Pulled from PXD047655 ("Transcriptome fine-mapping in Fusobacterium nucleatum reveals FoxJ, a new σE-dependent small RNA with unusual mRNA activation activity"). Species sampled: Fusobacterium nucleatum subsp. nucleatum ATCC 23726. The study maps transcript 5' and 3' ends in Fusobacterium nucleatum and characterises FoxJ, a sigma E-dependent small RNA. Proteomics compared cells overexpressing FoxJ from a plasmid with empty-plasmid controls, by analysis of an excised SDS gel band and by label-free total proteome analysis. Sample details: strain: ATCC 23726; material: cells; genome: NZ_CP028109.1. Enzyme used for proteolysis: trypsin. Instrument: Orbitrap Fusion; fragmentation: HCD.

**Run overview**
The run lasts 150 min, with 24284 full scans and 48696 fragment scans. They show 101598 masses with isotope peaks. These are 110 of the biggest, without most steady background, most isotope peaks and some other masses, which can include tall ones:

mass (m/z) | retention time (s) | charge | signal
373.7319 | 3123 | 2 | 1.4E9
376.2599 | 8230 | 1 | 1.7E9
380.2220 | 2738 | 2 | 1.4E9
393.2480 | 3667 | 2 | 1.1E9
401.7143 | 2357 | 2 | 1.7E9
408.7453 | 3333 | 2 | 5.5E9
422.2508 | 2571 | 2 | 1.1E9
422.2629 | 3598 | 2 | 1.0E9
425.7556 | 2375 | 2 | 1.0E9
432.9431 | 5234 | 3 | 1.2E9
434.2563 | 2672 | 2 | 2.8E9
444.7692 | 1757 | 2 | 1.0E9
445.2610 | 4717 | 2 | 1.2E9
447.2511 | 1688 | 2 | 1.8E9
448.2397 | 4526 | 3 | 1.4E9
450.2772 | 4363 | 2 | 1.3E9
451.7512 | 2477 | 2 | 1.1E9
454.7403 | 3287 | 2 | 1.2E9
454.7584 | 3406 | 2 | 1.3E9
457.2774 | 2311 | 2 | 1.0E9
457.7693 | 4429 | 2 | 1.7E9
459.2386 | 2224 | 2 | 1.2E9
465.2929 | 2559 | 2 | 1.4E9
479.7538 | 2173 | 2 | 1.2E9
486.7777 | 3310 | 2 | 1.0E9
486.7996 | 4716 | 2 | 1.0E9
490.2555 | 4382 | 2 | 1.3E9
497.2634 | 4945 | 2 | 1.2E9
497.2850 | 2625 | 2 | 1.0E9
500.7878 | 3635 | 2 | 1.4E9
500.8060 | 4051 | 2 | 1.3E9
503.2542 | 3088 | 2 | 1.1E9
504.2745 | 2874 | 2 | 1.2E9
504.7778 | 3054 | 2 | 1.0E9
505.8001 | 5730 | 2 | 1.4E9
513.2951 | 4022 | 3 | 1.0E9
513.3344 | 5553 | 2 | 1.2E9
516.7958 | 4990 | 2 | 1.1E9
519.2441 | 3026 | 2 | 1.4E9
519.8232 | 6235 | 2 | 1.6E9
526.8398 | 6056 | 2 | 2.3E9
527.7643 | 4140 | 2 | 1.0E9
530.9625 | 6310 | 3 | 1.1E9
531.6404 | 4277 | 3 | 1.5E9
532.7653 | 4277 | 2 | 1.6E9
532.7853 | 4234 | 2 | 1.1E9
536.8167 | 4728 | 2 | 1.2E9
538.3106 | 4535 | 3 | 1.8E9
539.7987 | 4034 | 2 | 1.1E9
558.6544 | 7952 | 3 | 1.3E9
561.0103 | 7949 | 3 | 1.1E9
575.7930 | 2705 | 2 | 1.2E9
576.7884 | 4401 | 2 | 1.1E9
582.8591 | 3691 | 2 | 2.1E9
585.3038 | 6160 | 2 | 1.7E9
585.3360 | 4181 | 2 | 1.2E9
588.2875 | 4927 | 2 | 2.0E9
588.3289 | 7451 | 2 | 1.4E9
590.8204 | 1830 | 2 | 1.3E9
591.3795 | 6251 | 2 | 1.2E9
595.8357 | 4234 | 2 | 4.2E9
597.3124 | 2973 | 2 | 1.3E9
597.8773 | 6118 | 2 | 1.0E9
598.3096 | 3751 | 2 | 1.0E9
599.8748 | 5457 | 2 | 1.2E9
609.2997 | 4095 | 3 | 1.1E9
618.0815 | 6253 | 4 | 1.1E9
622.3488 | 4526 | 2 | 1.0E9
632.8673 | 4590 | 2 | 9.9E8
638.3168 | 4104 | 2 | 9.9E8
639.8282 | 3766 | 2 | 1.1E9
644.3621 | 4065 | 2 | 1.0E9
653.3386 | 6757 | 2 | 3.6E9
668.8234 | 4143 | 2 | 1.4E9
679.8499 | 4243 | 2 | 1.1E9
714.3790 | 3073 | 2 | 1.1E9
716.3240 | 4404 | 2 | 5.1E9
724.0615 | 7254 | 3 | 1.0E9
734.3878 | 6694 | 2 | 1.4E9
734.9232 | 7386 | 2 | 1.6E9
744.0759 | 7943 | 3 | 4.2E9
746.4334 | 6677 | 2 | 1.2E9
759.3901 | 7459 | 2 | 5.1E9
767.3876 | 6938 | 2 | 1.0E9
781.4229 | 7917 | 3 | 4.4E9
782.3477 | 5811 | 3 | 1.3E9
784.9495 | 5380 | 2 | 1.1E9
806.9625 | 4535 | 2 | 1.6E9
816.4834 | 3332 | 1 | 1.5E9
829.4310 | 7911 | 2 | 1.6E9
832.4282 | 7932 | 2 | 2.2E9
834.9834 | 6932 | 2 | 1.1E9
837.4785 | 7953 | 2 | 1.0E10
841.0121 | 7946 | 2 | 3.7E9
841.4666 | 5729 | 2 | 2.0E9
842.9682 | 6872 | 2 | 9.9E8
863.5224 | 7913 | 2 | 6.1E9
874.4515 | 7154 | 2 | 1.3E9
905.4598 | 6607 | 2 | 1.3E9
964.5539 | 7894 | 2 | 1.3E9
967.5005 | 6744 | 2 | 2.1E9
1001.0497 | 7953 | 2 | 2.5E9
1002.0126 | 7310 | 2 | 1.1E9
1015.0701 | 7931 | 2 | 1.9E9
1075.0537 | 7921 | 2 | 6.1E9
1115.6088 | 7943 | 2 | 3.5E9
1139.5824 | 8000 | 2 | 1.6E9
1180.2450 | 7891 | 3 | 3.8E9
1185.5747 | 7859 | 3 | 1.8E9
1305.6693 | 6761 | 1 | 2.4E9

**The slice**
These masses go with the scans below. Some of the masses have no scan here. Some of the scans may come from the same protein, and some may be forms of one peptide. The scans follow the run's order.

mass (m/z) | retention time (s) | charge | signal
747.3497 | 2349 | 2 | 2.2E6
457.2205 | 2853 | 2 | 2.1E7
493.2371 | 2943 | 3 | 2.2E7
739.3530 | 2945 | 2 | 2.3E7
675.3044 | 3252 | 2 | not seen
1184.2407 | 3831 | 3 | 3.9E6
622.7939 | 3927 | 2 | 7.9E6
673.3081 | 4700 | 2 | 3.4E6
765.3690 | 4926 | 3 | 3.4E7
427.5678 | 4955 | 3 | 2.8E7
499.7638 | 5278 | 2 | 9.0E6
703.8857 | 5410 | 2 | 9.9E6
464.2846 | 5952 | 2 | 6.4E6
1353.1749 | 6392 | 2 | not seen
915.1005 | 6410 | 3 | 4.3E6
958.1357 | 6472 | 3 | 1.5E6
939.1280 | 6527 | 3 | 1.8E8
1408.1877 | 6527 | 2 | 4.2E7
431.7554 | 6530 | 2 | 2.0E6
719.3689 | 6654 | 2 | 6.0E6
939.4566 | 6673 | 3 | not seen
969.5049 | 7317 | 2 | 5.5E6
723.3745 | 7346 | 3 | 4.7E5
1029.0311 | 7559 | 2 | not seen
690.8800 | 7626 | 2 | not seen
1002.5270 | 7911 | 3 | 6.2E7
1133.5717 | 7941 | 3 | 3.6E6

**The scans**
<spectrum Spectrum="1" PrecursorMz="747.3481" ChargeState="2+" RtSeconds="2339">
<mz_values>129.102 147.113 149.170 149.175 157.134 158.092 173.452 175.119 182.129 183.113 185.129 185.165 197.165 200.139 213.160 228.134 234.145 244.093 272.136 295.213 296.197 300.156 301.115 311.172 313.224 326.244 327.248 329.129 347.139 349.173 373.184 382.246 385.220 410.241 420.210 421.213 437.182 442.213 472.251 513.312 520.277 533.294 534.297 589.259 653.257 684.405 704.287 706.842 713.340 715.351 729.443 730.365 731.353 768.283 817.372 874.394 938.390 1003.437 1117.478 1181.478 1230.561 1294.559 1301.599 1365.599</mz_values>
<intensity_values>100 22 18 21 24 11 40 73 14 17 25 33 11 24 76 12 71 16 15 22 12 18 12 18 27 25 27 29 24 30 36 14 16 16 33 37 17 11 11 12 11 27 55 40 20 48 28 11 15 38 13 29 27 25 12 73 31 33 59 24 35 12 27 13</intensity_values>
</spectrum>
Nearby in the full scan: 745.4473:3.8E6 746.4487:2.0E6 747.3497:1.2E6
Putative peptide: KAINEGIDTDM(ox)DR (confidence 99%)
Assigned peaks:
ion	m/z
y1	175.119
y3	437.182
y5	653.257
y6	768.283
y8	938.390
y10	1181.478
y11	1294.559
y12	1365.599
b2	200.139
b3	313.224
y1-NH3	158.092
y2-H2O	272.136
y3-CH4SO	373.184
y5-CH4SO	589.259
y6-CH4SO	704.287
y7-CH4SO	817.372
y8-CH4SO	874.394
y9-CH4SO	1003.437
y10-CH4SO	1117.478
y11-CH4SO	1230.561
y12-CH4SO	1301.599
b2-H2O	182.129
b2-NH3	183.113
b3-H2O	295.213
b3-NH3	296.197
b4-NH3	410.241
parent-CH4SO++	715.351
internal EGI	300.156
internal NEG	301.115

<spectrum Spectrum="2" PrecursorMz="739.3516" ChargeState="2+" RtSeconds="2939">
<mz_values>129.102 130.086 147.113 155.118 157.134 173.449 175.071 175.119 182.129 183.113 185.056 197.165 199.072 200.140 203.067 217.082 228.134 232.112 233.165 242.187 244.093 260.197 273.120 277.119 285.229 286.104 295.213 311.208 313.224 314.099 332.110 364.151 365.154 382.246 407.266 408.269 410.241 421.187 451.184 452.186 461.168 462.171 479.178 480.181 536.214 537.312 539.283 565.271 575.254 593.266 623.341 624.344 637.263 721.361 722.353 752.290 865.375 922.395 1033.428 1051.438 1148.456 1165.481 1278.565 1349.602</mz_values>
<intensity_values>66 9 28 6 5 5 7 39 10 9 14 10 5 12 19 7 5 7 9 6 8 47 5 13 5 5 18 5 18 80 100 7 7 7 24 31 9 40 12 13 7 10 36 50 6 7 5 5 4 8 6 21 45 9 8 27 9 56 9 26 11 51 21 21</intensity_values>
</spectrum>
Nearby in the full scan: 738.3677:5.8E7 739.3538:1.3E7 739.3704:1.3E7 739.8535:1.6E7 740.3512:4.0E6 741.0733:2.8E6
Relative to scan 1, this peptide measures about 15.99 Da lighter. Recurring here: scan 1's b2, b3 and y1. Moved by the same mass: that scan's y3 to 421.187, y5 to 637.263, y6 to 752.290, y8 to 922.395, y10 to 1165.481.
Putative peptide: KAINEGIDTDMDR (confidence 99%)
Assigned peaks:
ion	m/z
y1	175.119
y3	421.187
y4	536.214
y5	637.263
y6	752.290
y7	865.375
y8	922.395
y9	1051.438
y10	1165.481
y11	1278.565
y12	1349.602
b2	200.140
b3	313.224
y2-NH3	273.120
y9-H2O	1033.428
y10-NH3	1148.456
b2-H2O	182.129
b2-NH3	183.113
b3-H2O	295.213
b4-NH3	410.241
b5-NH3	539.283
a3	285.229
internal DTD-H2O	314.099
internal DTD	332.110

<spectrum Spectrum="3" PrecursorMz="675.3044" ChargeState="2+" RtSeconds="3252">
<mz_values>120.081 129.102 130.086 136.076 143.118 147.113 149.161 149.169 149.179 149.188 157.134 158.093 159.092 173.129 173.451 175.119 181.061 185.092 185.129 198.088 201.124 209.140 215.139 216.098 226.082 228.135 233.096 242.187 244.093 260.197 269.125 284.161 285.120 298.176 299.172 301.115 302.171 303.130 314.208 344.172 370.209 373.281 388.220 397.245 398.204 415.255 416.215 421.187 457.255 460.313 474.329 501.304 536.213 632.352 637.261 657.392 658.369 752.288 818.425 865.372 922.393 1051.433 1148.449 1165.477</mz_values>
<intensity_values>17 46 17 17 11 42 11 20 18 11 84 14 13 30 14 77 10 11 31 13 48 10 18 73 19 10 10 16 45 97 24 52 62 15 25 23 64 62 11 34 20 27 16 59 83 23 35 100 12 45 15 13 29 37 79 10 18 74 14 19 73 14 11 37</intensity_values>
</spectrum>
Relative to scan 2, the neutral mass is about 128.09 Da lighter. Shared peaks include that scan's y3, y4, y5, y6, y7, y8, y9 and y10. Shifted by that mass: that scan's b3 to 185.129 (b2 here).
Putative peptide: AINEGIDTDMDR (confidence 99%)
Assigned peaks:
ion	m/z
y1	175.119
y3	421.187
y4	536.213
y5	637.261
y6	752.288
y7	865.372
y8	922.393
y9	1051.433
y10	1165.477
b2	185.129
b3	299.172
y1-NH3	158.093
y10-NH3	1148.449
a2	157.134
internal NEG	301.115

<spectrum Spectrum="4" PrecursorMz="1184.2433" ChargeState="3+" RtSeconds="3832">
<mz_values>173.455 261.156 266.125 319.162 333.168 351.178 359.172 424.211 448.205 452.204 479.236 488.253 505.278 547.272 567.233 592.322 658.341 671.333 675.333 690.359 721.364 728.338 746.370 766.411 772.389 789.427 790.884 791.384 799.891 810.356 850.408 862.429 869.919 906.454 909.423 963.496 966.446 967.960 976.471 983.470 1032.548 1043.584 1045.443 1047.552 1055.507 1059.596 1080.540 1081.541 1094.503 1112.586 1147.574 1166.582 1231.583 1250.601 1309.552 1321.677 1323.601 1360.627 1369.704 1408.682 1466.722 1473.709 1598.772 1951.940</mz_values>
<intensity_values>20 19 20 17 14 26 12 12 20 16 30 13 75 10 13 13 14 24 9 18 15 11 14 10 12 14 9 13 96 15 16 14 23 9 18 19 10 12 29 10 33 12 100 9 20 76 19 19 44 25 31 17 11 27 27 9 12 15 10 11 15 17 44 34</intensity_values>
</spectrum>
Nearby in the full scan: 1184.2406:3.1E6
Putative peptide: unknown

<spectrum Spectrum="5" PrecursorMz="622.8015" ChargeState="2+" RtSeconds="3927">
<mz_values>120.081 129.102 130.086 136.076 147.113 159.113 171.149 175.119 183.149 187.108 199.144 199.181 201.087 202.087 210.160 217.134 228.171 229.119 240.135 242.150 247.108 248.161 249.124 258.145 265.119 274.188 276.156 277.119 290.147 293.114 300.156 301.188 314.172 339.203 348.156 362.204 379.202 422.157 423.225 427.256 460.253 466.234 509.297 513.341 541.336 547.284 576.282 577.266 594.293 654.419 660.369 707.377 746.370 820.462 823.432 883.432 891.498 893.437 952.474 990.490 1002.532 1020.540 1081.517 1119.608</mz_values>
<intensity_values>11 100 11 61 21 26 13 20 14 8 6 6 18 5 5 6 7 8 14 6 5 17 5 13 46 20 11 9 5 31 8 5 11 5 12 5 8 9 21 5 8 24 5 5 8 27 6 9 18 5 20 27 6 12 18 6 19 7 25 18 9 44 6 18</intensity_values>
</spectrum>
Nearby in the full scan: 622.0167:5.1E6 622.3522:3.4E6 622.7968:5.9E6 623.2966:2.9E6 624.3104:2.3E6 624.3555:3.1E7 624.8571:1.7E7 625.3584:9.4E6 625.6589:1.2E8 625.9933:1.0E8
Putative peptide: SVSSPFNYTGGK isolated at M+1 (confidence 60%)
Assigned peaks:
ion	m/z
y1	147.113
y4	362.204
y8	883.432
b2	187.108
y1-H2O	129.102
y1-NH3	130.086
a2	159.113
immonium F	120.081
immonium Y	136.076

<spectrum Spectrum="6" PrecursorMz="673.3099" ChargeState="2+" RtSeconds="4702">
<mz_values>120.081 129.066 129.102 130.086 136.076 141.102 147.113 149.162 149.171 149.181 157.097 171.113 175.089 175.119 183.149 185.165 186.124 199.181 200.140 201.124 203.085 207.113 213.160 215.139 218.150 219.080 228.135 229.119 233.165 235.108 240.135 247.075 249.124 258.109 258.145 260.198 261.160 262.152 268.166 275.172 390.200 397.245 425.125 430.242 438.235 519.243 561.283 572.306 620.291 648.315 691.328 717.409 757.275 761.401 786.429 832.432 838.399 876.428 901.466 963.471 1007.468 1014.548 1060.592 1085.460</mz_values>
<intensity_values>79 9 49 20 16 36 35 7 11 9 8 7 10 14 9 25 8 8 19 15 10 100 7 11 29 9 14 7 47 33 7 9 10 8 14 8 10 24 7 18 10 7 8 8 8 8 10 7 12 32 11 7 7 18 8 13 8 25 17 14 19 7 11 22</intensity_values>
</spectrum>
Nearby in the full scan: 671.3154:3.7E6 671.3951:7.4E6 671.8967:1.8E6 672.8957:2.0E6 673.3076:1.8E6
Putative peptide: LFGSCFATEDQK (confidence 99%)
Assigned peaks:
ion	m/z
y1	147.113
y2	275.172
y3	390.200
y4	519.243
y5	620.291
y6	691.328
y7	838.399
y10	1085.460
b2	261.160
y1-H2O	129.102
y1-NH3	130.086
y2-NH3	258.145
a2	233.165
immonium F	120.081

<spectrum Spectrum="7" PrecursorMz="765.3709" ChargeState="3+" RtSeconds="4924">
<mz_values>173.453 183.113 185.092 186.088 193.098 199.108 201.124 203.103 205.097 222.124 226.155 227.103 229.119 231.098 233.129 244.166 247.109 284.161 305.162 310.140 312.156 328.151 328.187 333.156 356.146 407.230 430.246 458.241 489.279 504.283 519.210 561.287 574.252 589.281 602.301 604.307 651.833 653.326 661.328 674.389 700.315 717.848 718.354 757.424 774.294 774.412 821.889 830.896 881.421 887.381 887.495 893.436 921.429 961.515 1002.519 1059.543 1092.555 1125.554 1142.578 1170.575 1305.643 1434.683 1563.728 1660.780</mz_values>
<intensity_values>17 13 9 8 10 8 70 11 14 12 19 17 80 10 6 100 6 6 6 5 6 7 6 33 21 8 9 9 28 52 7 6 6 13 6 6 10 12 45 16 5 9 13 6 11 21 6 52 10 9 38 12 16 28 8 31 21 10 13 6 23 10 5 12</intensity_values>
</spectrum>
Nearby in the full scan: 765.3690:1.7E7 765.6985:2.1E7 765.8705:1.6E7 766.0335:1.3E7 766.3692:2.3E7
Putative peptide: IDFDYYENDLFKELNSLR (confidence 35%)
Assigned peaks:
ion	m/z
y4	489.279
y7++	430.246
b2	229.119
b12	1563.728
y14-H2O++	893.436
a2	201.124

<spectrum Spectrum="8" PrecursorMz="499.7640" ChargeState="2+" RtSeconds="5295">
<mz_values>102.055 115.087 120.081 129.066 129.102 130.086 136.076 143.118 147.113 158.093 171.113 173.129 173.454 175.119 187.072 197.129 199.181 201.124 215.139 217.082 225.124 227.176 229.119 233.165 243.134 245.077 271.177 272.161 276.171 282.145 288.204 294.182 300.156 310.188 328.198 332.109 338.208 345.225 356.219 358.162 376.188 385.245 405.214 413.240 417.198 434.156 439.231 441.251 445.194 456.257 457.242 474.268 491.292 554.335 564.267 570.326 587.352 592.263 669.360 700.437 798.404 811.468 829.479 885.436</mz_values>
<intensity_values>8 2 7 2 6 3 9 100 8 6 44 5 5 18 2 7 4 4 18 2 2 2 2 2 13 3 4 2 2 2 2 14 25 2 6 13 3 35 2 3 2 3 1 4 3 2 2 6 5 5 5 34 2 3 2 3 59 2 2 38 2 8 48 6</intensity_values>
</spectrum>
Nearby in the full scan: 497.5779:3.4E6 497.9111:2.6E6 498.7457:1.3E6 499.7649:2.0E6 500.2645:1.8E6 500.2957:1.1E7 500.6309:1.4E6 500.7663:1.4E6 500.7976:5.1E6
Putative peptide: ISEDLFFK (confidence 90%)
Assigned peaks:
ion	m/z
y1	147.113
y2	294.182
y3	441.251
y4	554.335
y5	669.360
y6	798.404
y7	885.436
b2	201.124
b4	445.194
y1-H2O	129.102
y1-NH3	130.086
y2-H2O	276.171
a2	173.129
a4	417.198
immonium E	102.055
immonium F	120.081

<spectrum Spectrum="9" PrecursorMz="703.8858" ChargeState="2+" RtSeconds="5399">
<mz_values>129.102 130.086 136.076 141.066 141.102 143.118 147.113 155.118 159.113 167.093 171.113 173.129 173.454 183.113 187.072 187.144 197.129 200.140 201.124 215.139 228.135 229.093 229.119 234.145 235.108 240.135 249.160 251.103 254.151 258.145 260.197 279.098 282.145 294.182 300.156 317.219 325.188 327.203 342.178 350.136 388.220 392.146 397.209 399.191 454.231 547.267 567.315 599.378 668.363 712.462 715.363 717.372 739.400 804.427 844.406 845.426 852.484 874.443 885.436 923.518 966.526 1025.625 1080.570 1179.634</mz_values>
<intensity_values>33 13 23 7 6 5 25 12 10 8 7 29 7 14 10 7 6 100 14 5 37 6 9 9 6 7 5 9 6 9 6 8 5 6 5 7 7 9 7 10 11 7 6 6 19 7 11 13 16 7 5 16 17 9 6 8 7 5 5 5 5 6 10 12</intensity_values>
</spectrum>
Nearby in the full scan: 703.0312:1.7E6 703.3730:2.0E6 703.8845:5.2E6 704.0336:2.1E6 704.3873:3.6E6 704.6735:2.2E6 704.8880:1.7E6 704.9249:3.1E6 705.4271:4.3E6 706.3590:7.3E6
Putative peptide: NIVNNLATLGYSK (confidence 99%)
Assigned peaks:
ion	m/z
y1	147.113
y2	234.145
y3	397.209
y4	454.231
y5	567.315
y8	852.484
y9	966.526
y10	1080.570
y11	1179.634
b2	228.135
b3	327.203
y1-H2O	129.102
y1-NH3	130.086
a2	200.140
internal LG-CO	143.118
internal LG	171.113
internal TL-CO	187.144
internal TL-H2O	197.129
internal TL	215.139
internal NN	229.093
internal YS	251.103
internal NNL	342.178
immonium Y	136.076

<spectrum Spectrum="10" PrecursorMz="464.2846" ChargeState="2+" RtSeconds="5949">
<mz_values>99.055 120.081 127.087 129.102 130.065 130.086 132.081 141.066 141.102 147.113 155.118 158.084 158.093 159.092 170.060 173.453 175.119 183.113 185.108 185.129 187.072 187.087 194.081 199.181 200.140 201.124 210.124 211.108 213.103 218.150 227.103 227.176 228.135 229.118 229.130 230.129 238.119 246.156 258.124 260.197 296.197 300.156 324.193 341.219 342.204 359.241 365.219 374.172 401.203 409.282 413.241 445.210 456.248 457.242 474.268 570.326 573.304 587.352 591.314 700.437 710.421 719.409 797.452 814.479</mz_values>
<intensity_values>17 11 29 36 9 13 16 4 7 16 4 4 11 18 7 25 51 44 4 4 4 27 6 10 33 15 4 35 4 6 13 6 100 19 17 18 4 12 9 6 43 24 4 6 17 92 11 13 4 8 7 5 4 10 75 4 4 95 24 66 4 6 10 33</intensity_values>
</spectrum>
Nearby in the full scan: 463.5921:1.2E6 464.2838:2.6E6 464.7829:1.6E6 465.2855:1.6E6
Putative peptide: LNILDLAR (confidence 98%)
Assigned peaks:
ion	m/z
y1	175.119
y2	246.156
y3	359.241
y4	474.268
y5	587.352
y6	700.437
y7	814.479
b2	228.135
b3	341.219
y1-NH3	158.093
y2-NH3	229.130
y4-NH3	457.242
y5-NH3	570.326
y7-NH3	797.452
b2-H2O	210.124
b2-NH3	211.108
b3-NH3	324.193
a2	200.140
internal LA	185.129
internal IL-CO	199.181
internal LD-CO	201.124
internal IL	227.176
internal LD	229.118
internal DLA	300.156
internal ILD	342.204
internal LDLA	413.241
internal NILD	456.248

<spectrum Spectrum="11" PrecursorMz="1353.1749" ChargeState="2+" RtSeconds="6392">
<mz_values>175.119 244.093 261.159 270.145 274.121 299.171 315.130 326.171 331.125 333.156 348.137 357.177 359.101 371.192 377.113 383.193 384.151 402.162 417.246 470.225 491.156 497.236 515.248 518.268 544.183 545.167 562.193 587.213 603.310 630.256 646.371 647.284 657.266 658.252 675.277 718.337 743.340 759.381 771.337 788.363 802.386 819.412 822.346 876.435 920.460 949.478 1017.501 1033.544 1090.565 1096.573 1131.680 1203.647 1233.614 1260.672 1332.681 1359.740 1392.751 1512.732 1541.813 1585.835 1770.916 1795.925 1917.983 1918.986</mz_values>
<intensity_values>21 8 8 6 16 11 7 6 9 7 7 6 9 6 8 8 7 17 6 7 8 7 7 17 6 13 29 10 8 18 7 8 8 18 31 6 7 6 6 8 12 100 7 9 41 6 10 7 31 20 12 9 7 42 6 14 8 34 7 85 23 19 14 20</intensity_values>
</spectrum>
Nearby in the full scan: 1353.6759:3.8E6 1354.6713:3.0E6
Putative peptide: IC(cam)SENAIFGQPEVGLGITPGFGGTQR (confidence 99%)
Assigned peaks:
ion	m/z
y1	175.119
y5	518.268
y8	819.412
y9	920.460
y10	1033.544
y11	1090.565
y12	1203.647
y13	1260.672
y14	1359.740
y16	1585.835
y18	1770.916
y19	1917.983
b2	274.121
b6	675.277
b7	788.363
y8-NH3	802.386
b5-NH3	587.213
b6-H2O	657.266
b6-NH3	658.252
b7-NH3	771.337
a3	333.156
a6	647.284
internal EN	244.093
internal IF	261.159
internal NAI	299.171
internal ENA	315.130
internal PEV	326.171
internal SEN	331.125
internal C(cam)SE-H2O	359.101
internal C(cam)SE	377.113
internal PEVG	383.193
internal SENA	402.162
internal C(cam)SEN	491.156
y19 13C	1918.986

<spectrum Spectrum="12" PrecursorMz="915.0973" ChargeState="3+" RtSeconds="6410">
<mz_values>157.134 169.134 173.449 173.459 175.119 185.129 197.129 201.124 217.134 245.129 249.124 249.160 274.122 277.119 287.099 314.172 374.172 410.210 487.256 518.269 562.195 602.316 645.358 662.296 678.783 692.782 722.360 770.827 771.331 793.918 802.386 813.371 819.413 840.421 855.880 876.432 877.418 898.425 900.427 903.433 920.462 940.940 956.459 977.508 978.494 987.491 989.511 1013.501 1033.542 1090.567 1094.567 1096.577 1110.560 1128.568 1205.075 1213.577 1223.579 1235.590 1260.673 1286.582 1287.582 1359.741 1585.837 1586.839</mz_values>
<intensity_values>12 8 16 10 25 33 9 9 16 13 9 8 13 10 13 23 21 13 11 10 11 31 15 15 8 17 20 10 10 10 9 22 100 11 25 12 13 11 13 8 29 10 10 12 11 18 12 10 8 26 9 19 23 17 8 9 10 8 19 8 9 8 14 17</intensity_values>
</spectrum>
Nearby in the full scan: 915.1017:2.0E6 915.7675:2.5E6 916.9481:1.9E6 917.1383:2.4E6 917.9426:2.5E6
Putative peptide: IC(cam)SENAIFGQPEVGLGITPGFGGTQR + a calcium ion in place of two protons (+37.947 Da) (site open) (confidence 40%)
Assigned peaks:
ion	m/z
y1	175.119
y5	518.269
y7	722.360
y8	819.413
y8++	410.210
y9	920.462
y10	1033.542
y11	1090.567
y13	1260.673
y14	1359.741
y17++	876.432
y24++	1235.590
b2	274.122
y8-NH3	802.386
y9-NH3	903.433
b7-NH3	771.331

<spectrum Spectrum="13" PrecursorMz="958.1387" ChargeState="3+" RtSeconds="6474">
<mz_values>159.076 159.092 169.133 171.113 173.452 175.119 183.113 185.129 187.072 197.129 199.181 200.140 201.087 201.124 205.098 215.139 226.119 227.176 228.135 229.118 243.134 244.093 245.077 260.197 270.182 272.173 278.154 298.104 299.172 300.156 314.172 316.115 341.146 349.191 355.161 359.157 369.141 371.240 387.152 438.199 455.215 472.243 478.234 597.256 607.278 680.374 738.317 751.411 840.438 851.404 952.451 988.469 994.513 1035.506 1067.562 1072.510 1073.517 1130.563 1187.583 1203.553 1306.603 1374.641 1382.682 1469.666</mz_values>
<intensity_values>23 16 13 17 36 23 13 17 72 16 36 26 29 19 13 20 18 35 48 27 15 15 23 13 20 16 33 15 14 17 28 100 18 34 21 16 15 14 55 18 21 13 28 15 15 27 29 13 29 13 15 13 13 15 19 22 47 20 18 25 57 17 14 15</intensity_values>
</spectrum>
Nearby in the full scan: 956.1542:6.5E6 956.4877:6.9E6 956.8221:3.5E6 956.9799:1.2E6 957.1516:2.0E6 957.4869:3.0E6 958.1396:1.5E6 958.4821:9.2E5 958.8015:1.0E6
Putative peptide: ADEALNIGLVNH(cam)VYPQETLMEEAMK (confidence 70%)
Assigned peaks:
ion	m/z
y2	278.154
y3	349.191
y4	478.234
y5	607.278
y6	738.317
y7	851.404
y8	952.451
y11	1306.603
y12	1469.666
y16++	988.469
y18++	1073.517
b2	187.072
b3	316.115
b4	387.152
b3-H2O	298.104
b4-H2O	369.141
b6-NH3	597.256
a2	159.076
a4	359.157
internal GLV	270.182
internal ALN	299.172
internal EAL	314.172
internal PQE	355.161
internal QETL	472.243

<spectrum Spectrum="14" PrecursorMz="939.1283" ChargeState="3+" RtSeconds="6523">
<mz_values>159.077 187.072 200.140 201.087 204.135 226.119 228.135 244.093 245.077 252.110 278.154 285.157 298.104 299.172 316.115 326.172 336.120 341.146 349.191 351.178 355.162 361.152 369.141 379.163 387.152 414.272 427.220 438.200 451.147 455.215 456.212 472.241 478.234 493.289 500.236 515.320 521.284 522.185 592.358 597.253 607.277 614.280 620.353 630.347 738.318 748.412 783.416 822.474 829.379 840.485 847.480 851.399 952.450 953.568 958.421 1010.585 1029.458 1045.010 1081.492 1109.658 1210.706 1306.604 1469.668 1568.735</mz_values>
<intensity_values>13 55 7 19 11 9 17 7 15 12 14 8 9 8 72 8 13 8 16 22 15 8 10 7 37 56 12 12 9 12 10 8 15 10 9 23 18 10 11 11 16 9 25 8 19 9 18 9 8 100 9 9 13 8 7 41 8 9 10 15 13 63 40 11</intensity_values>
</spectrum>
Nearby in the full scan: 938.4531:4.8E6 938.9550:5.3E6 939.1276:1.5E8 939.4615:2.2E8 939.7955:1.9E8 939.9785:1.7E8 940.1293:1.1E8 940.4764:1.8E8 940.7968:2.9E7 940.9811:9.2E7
Putative peptide: ADEALNIGLVNHVYPQETLMEEAMK (confidence 99%)
Assigned peaks:
ion	m/z
y2	278.154
y3	349.191
y4	478.234
y5	607.277
y6	738.318
y7	851.399
y8	952.450
y9	1081.492
y11	1306.604
y12	1469.668
y13	1568.735
y18++	1045.010
b2	187.072
b3	316.115
b4	387.152
b5	500.236
b6	614.280
y6-NH3++	361.152
b3-H2O	298.104
b4-H2O	369.141
b6-NH3	597.253
a2	159.077
a5	472.241
internal LN-CO	200.140
internal EA	201.087
internal PQ	226.119
internal LN	228.135
internal DE	245.077
internal NH	252.110
internal NIG	285.157
internal ALN	299.172
internal VNH	351.178
internal PQE	355.162
internal PQET	456.212
Further peaks fit a co-eluting peptide: ADGYDFTVGIPLDTPIGK [z=2] - y2 204.135, b3 244.093, y4 414.272, y5 515.320, b5 522.185, y6 630.347, y8 840.485, y9 953.568, y10 1010.585, y11 1109.658, y12 1210.706

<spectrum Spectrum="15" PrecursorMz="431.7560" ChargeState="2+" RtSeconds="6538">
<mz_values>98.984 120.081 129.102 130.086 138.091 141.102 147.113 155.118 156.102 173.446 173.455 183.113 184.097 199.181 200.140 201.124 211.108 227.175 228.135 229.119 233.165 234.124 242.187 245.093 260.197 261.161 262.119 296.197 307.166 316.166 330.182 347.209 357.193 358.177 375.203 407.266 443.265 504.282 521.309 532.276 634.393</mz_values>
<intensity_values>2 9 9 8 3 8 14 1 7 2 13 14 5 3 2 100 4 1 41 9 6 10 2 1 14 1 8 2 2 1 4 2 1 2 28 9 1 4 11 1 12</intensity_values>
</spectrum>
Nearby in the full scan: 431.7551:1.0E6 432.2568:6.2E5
Putative peptide: DLLNFLK (confidence 70%); or DILNFIK (confidence 15%)
I/L variants: identical fragment masses.
Assigned peaks, taking the likeliest candidate:
ion	m/z
y1	147.113
y2	260.197
y3	407.266
y4	521.309
y4++	261.161
y5	634.393
b2	229.119
y1-H2O	129.102
y1-NH3	130.086
y2-H2O	242.187
y4-NH3	504.282
b2-H2O	211.108
a2	201.124
internal LL-CO	199.181
internal LN-CO	200.140
internal LL	227.175
internal LN	228.135
internal NF-CO	234.124
internal NF	262.119
internal LNF	375.203
immonium F	120.081

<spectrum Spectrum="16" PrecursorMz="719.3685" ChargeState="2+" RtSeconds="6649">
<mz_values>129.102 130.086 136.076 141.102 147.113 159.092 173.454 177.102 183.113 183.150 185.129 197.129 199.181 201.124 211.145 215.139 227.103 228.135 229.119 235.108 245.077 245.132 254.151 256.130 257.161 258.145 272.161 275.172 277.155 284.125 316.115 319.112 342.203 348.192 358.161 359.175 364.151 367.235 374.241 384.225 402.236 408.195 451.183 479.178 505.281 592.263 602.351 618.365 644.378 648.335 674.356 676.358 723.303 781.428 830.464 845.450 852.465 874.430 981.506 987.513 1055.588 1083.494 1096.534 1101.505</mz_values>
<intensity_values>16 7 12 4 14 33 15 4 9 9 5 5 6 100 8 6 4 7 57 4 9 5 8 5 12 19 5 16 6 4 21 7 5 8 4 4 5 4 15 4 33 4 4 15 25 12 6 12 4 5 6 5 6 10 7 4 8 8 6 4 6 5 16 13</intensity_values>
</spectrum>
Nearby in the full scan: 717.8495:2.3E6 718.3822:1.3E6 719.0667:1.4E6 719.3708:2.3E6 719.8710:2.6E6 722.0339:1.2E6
Putative peptide: DLIDEAYIMVQK (confidence 99%)
Assigned peaks:
ion	m/z
y1	147.113
y2	275.172
y3	374.241
y4	505.281
y5	618.365
y6	781.428
y7	852.465
y8	981.506
y9	1096.534
b2	229.119
b3	342.203
y1-H2O	129.102
y1-NH3	130.086
y2-H2O	257.161
y2-NH3	258.145
a2	201.124
internal VQ	228.135
internal AY	235.108
internal DE	245.077
internal IM	245.132
internal YI	277.155
internal DEA	316.115
internal AYI	348.192
internal IDE	358.161
internal MVQ	359.175
internal EAY	364.151
internal YIM	408.195
internal DEAY	479.178
immonium Y	136.076

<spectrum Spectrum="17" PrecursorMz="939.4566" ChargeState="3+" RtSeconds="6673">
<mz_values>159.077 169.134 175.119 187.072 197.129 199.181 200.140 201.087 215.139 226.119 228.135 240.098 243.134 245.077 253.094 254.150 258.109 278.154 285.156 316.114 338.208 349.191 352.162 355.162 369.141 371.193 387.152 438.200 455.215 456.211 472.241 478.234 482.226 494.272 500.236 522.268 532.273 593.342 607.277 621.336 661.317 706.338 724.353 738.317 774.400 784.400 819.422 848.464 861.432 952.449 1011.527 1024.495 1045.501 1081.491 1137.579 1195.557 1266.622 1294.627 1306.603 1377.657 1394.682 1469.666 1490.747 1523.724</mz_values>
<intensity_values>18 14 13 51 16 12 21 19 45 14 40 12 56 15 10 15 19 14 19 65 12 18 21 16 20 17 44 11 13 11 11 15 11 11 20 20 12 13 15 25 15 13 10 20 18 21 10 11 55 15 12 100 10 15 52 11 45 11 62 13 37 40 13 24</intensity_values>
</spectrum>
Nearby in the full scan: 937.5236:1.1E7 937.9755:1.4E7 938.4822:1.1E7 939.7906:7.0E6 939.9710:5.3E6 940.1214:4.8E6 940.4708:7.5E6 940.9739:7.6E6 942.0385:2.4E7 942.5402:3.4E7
Compared with scan 14, the neutral mass is about 0.98 Da heavier. The peaks in common include scan 14's y3, y4, y5, y6, y8, y9, y11 and y12. Moved by the same mass, divided by the ion's charge: that scan's y18++ to 1045.501.
Putative peptide: ADEALNIGLVN(deam)HVYPQETLMEEAMK (confidence 85%)
Assigned peaks:
ion	m/z
y2	278.154
y3	349.191
y4	478.234
y5	607.277
y6	738.317
y8	952.449
y9	1081.491
y11	1306.603
y12	1469.666
y18++	1045.501
b2	187.072
b3	316.114
b4	387.152
b5	500.236
b4-H2O	369.141
b5-H2O	482.226
a2	159.077
a5	472.241
internal NIG	285.156
internal VN(deam)H	352.162
internal PQE	355.162
internal PQET	456.211

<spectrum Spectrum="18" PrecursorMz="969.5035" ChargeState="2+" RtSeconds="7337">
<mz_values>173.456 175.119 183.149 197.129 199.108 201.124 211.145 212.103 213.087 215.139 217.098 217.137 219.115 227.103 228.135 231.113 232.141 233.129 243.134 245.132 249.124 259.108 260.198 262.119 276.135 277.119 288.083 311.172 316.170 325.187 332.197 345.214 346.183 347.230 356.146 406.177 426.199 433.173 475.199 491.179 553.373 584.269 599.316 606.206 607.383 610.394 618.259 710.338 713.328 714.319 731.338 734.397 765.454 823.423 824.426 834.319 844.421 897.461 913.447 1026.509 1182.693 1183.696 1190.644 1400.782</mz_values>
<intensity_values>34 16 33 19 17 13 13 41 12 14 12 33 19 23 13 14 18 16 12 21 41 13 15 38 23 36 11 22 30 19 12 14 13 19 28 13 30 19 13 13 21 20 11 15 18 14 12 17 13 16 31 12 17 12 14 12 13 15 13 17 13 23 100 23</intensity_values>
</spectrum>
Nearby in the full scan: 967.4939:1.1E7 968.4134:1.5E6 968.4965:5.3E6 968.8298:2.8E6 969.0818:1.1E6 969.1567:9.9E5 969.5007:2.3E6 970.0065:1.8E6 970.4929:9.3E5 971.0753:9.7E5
Putative peptide: EFFNPIPNVDSAFISIK (confidence 90%)
Assigned peaks:
ion	m/z
y2	260.198
y3	347.230
y5	607.383
y7	765.454
y11	1190.644
y13	1400.782
b2	277.119
b2-H2O	259.108
b3-H2O	406.177
b5-NH3	618.259
b6-NH3	731.338
a2	249.124
internal PNV	311.172
internal NPI	325.187
internal AFI	332.197
internal PNVD	426.199
internal PNVDSA	584.269

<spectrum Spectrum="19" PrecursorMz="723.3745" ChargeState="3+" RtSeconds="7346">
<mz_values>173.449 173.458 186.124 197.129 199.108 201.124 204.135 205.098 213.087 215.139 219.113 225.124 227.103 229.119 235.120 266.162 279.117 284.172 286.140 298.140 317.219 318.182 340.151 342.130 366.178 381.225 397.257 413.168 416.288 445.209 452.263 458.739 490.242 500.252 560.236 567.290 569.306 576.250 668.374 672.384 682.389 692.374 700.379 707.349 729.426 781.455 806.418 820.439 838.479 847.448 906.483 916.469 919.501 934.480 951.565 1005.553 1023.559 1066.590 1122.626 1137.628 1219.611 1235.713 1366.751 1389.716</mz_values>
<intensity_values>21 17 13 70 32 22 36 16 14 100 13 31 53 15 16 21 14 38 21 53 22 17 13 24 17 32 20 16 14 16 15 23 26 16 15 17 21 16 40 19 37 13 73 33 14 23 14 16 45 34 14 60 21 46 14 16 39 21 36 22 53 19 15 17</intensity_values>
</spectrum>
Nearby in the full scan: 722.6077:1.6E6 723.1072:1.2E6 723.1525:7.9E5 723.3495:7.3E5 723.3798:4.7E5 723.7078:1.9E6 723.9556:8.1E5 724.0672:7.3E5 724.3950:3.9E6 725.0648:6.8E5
Putative peptide: EIDPEAFMIVNQVHEVIGK (confidence 99%)
Assigned peaks:
ion	m/z
y2	204.135
y3	317.219
y4	416.288
y6	682.389
y7	781.455
y9	1023.559
y10	1122.626
y11	1235.713
y12	1366.751
y2-H2O	186.124
y9-H2O	1005.553
b2-H2O	225.124
b3-H2O	340.151
a2	215.139
internal PEA	298.140
internal DPE	342.130
internal VHE	366.178
internal DPEA	413.168
internal PEAF	445.209
internal PEAFM	576.250
Further peaks fit a co-eluting peptide: DRFAPIFSVADLGIVGDLHK [z=3] - y2 284.172, y3 397.257, b4 490.242, y5 569.306, y6 668.374, b6 700.379, y8 838.479, b7 847.448, b8 934.480, y9 951.565, y10 1066.590, y11 1137.628, b11 1219.611, b13 1389.716

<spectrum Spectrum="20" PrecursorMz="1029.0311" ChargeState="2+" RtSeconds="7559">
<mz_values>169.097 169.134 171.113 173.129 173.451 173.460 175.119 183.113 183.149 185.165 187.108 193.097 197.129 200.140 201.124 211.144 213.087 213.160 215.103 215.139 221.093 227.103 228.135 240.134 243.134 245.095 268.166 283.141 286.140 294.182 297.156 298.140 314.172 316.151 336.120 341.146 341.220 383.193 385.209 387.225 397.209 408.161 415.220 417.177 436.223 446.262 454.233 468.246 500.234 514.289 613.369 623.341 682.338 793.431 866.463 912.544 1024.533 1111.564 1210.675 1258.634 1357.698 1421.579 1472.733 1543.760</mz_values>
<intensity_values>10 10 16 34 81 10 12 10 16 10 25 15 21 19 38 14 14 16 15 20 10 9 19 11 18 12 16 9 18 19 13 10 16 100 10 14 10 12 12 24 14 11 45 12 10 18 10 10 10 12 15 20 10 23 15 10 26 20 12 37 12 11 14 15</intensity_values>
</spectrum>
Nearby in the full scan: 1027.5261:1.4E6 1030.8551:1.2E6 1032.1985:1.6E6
Putative peptide: SIDVVADVFSGTGSVSEIFK (confidence 99%)
Assigned peaks:
ion	m/z
y2	294.182
y5	623.341
y8	866.463
y10	1024.533
y11	1111.564
y12	1258.634
y13	1357.698
y14	1472.733
y15	1543.760
b2	201.124
b3	316.151
b4	415.220
b5	514.289
b2-H2O	183.113
b3-H2O	298.140
b4-H2O	397.209
b7-H2O	682.338
a2	173.129
a4	387.225
internal VAD	286.140
internal DVV	314.172
internal DVVA	385.209

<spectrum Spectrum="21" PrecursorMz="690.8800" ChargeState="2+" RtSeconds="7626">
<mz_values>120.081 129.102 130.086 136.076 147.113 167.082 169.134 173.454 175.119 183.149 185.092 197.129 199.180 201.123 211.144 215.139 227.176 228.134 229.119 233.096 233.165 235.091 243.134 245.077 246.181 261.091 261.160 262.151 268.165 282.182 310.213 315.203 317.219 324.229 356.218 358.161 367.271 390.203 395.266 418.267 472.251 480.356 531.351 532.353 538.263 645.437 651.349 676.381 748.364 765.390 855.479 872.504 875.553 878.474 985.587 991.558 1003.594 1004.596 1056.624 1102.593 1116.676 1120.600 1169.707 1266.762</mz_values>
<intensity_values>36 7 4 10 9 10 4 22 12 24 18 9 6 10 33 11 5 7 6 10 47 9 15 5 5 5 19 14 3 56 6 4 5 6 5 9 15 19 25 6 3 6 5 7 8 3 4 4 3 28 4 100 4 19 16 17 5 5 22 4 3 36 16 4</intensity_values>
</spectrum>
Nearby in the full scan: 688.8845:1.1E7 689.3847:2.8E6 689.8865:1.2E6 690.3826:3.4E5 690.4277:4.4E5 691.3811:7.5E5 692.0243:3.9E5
Putative peptide: FIELINIFESR (confidence 99%)
Assigned peaks:
ion	m/z
y1	175.119
y2	262.151
y4	538.263
y5	651.349
y6	765.390
y7	878.474
y8	991.558
y9	1120.600
b2	261.160
b3	390.203
y6-NH3	748.364
b9-NH3	1102.593
a2	233.165
internal IEL	356.218
immonium F	120.081

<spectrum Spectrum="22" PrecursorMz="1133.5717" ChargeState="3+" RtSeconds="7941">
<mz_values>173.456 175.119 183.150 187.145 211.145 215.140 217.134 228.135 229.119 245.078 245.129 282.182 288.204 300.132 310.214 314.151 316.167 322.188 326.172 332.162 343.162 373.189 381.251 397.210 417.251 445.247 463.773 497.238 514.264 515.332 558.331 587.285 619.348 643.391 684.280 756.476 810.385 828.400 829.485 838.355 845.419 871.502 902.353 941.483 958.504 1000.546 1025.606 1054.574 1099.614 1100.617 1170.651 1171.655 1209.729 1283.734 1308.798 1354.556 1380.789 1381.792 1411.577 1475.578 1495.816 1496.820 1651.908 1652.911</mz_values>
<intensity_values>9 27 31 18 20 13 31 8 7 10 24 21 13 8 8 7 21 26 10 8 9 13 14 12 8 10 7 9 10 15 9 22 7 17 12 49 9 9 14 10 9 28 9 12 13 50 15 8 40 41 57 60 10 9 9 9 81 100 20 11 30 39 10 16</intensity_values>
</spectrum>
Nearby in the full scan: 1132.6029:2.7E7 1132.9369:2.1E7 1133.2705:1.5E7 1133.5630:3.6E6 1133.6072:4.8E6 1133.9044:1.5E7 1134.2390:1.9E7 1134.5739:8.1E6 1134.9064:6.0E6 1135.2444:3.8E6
Putative peptide: KIETFPLPVIAVINGFALGGGC(cam)ELAM(ox)SC(cam)DFR (confidence 90%)
Assigned peaks:
ion	m/z
y1	175.119
y2	322.188
y5	684.280
y7	902.353
y13	1475.578
b5	619.348
b7	829.485
b8++	463.773
b9	1025.606
b11	1209.729
b12	1308.798
y7-CH4SO	838.355
y12-CH4SO	1354.556
y13-CH4SO	1411.577

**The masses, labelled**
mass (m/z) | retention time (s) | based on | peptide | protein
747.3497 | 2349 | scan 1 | KAINEGIDTDM(ox)DR | crt
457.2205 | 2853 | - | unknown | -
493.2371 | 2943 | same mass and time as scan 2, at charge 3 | KAINEGIDTDMDR | crt
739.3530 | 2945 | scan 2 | KAINEGIDTDMDR | crt
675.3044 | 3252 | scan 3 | AINEGIDTDMDR | crt
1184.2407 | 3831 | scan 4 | unknown | -
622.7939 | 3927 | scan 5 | SVSSPFNYTGGK isolated at M+1 (uncertain) | dam, if the peptide is right
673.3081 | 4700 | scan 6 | LFGSCFATEDQK | crt
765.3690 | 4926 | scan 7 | IDFDYYENDLFKELNSLR (only a guess) | recQ, if the peptide is right
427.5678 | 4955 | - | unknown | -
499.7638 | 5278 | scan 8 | ISEDLFFK | ksgA
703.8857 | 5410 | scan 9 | NIVNNLATLGYSK | ksgA
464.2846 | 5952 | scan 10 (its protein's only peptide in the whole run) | LNILDLAR | Mg2+ transporter-C family protein (D5RAY4) (rests on one peptide)
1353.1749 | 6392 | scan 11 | IC(cam)SENAIFGQPEVGLGITPGFGGTQR | crt
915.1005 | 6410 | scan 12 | IC(cam)SENAIFGQPEVGLGITPGFGGTQR with a calcium ion in place of two protons (+37.947 Da); the site is not settled (only a guess) | crt, if the peptide is right
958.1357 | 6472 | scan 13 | ADEALNIGLVNH(cam)VYPQETLMEEAMK (uncertain) | crt, if the peptide is right
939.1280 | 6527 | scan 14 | ADEALNIGLVNHVYPQETLMEEAMK | crt
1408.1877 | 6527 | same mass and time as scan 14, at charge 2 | ADEALNIGLVNHVYPQETLMEEAMK | crt
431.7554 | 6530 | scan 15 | DLLNFLK (I or L uncertain) | dam
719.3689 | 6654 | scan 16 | DLIDEAYIMVQK | ksgA
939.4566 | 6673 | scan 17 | ADEALNIGLVN(deam)HVYPQETLMEEAMK | crt
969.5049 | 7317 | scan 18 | EFFNPIPNVDSAFISIK | ksgA
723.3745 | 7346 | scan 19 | EIDPEAFMIVNQVHEVIGK | DUF2179 domain-containing protein (D5RDU5)
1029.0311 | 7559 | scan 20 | SIDVVADVFSGTGSVSEIFK | dam
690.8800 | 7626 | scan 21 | FIELINIFESR | ksgA
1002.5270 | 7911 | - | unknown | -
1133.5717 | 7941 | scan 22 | KIETFPLPVIAVINGFALGGGC(cam)ELAM(ox)SC(cam)DFR | crt

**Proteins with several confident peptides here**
- Scans 1, 2, 3, 6, 11, 14, 17 and 22: 6 peptides of Enoyl-CoA hydratase/isomerase family protein (crt, D5RAC1). These scans cover residues 89-145, 167-191, 209-221 and 229-240 of its 258 residues. Scans 12 and 13 may belong here too.
- Scans 8, 9, 16, 18 and 21: 5 peptides of Ribosomal RNA small subunit methyltransferase A (ksgA, D5RFY6). These scans cover residues 123-134, 170-186, 197-204, 216-228 and 254-264 of its 264 residues.
- Scans 15 and 20: 2 peptides of Site-specific DNA-methyltransferase (adenine-specific) (dam, D5REZ5). These scans cover residues 58-77 and 594-600 of its 670 residues. Scan 5 may belong here too.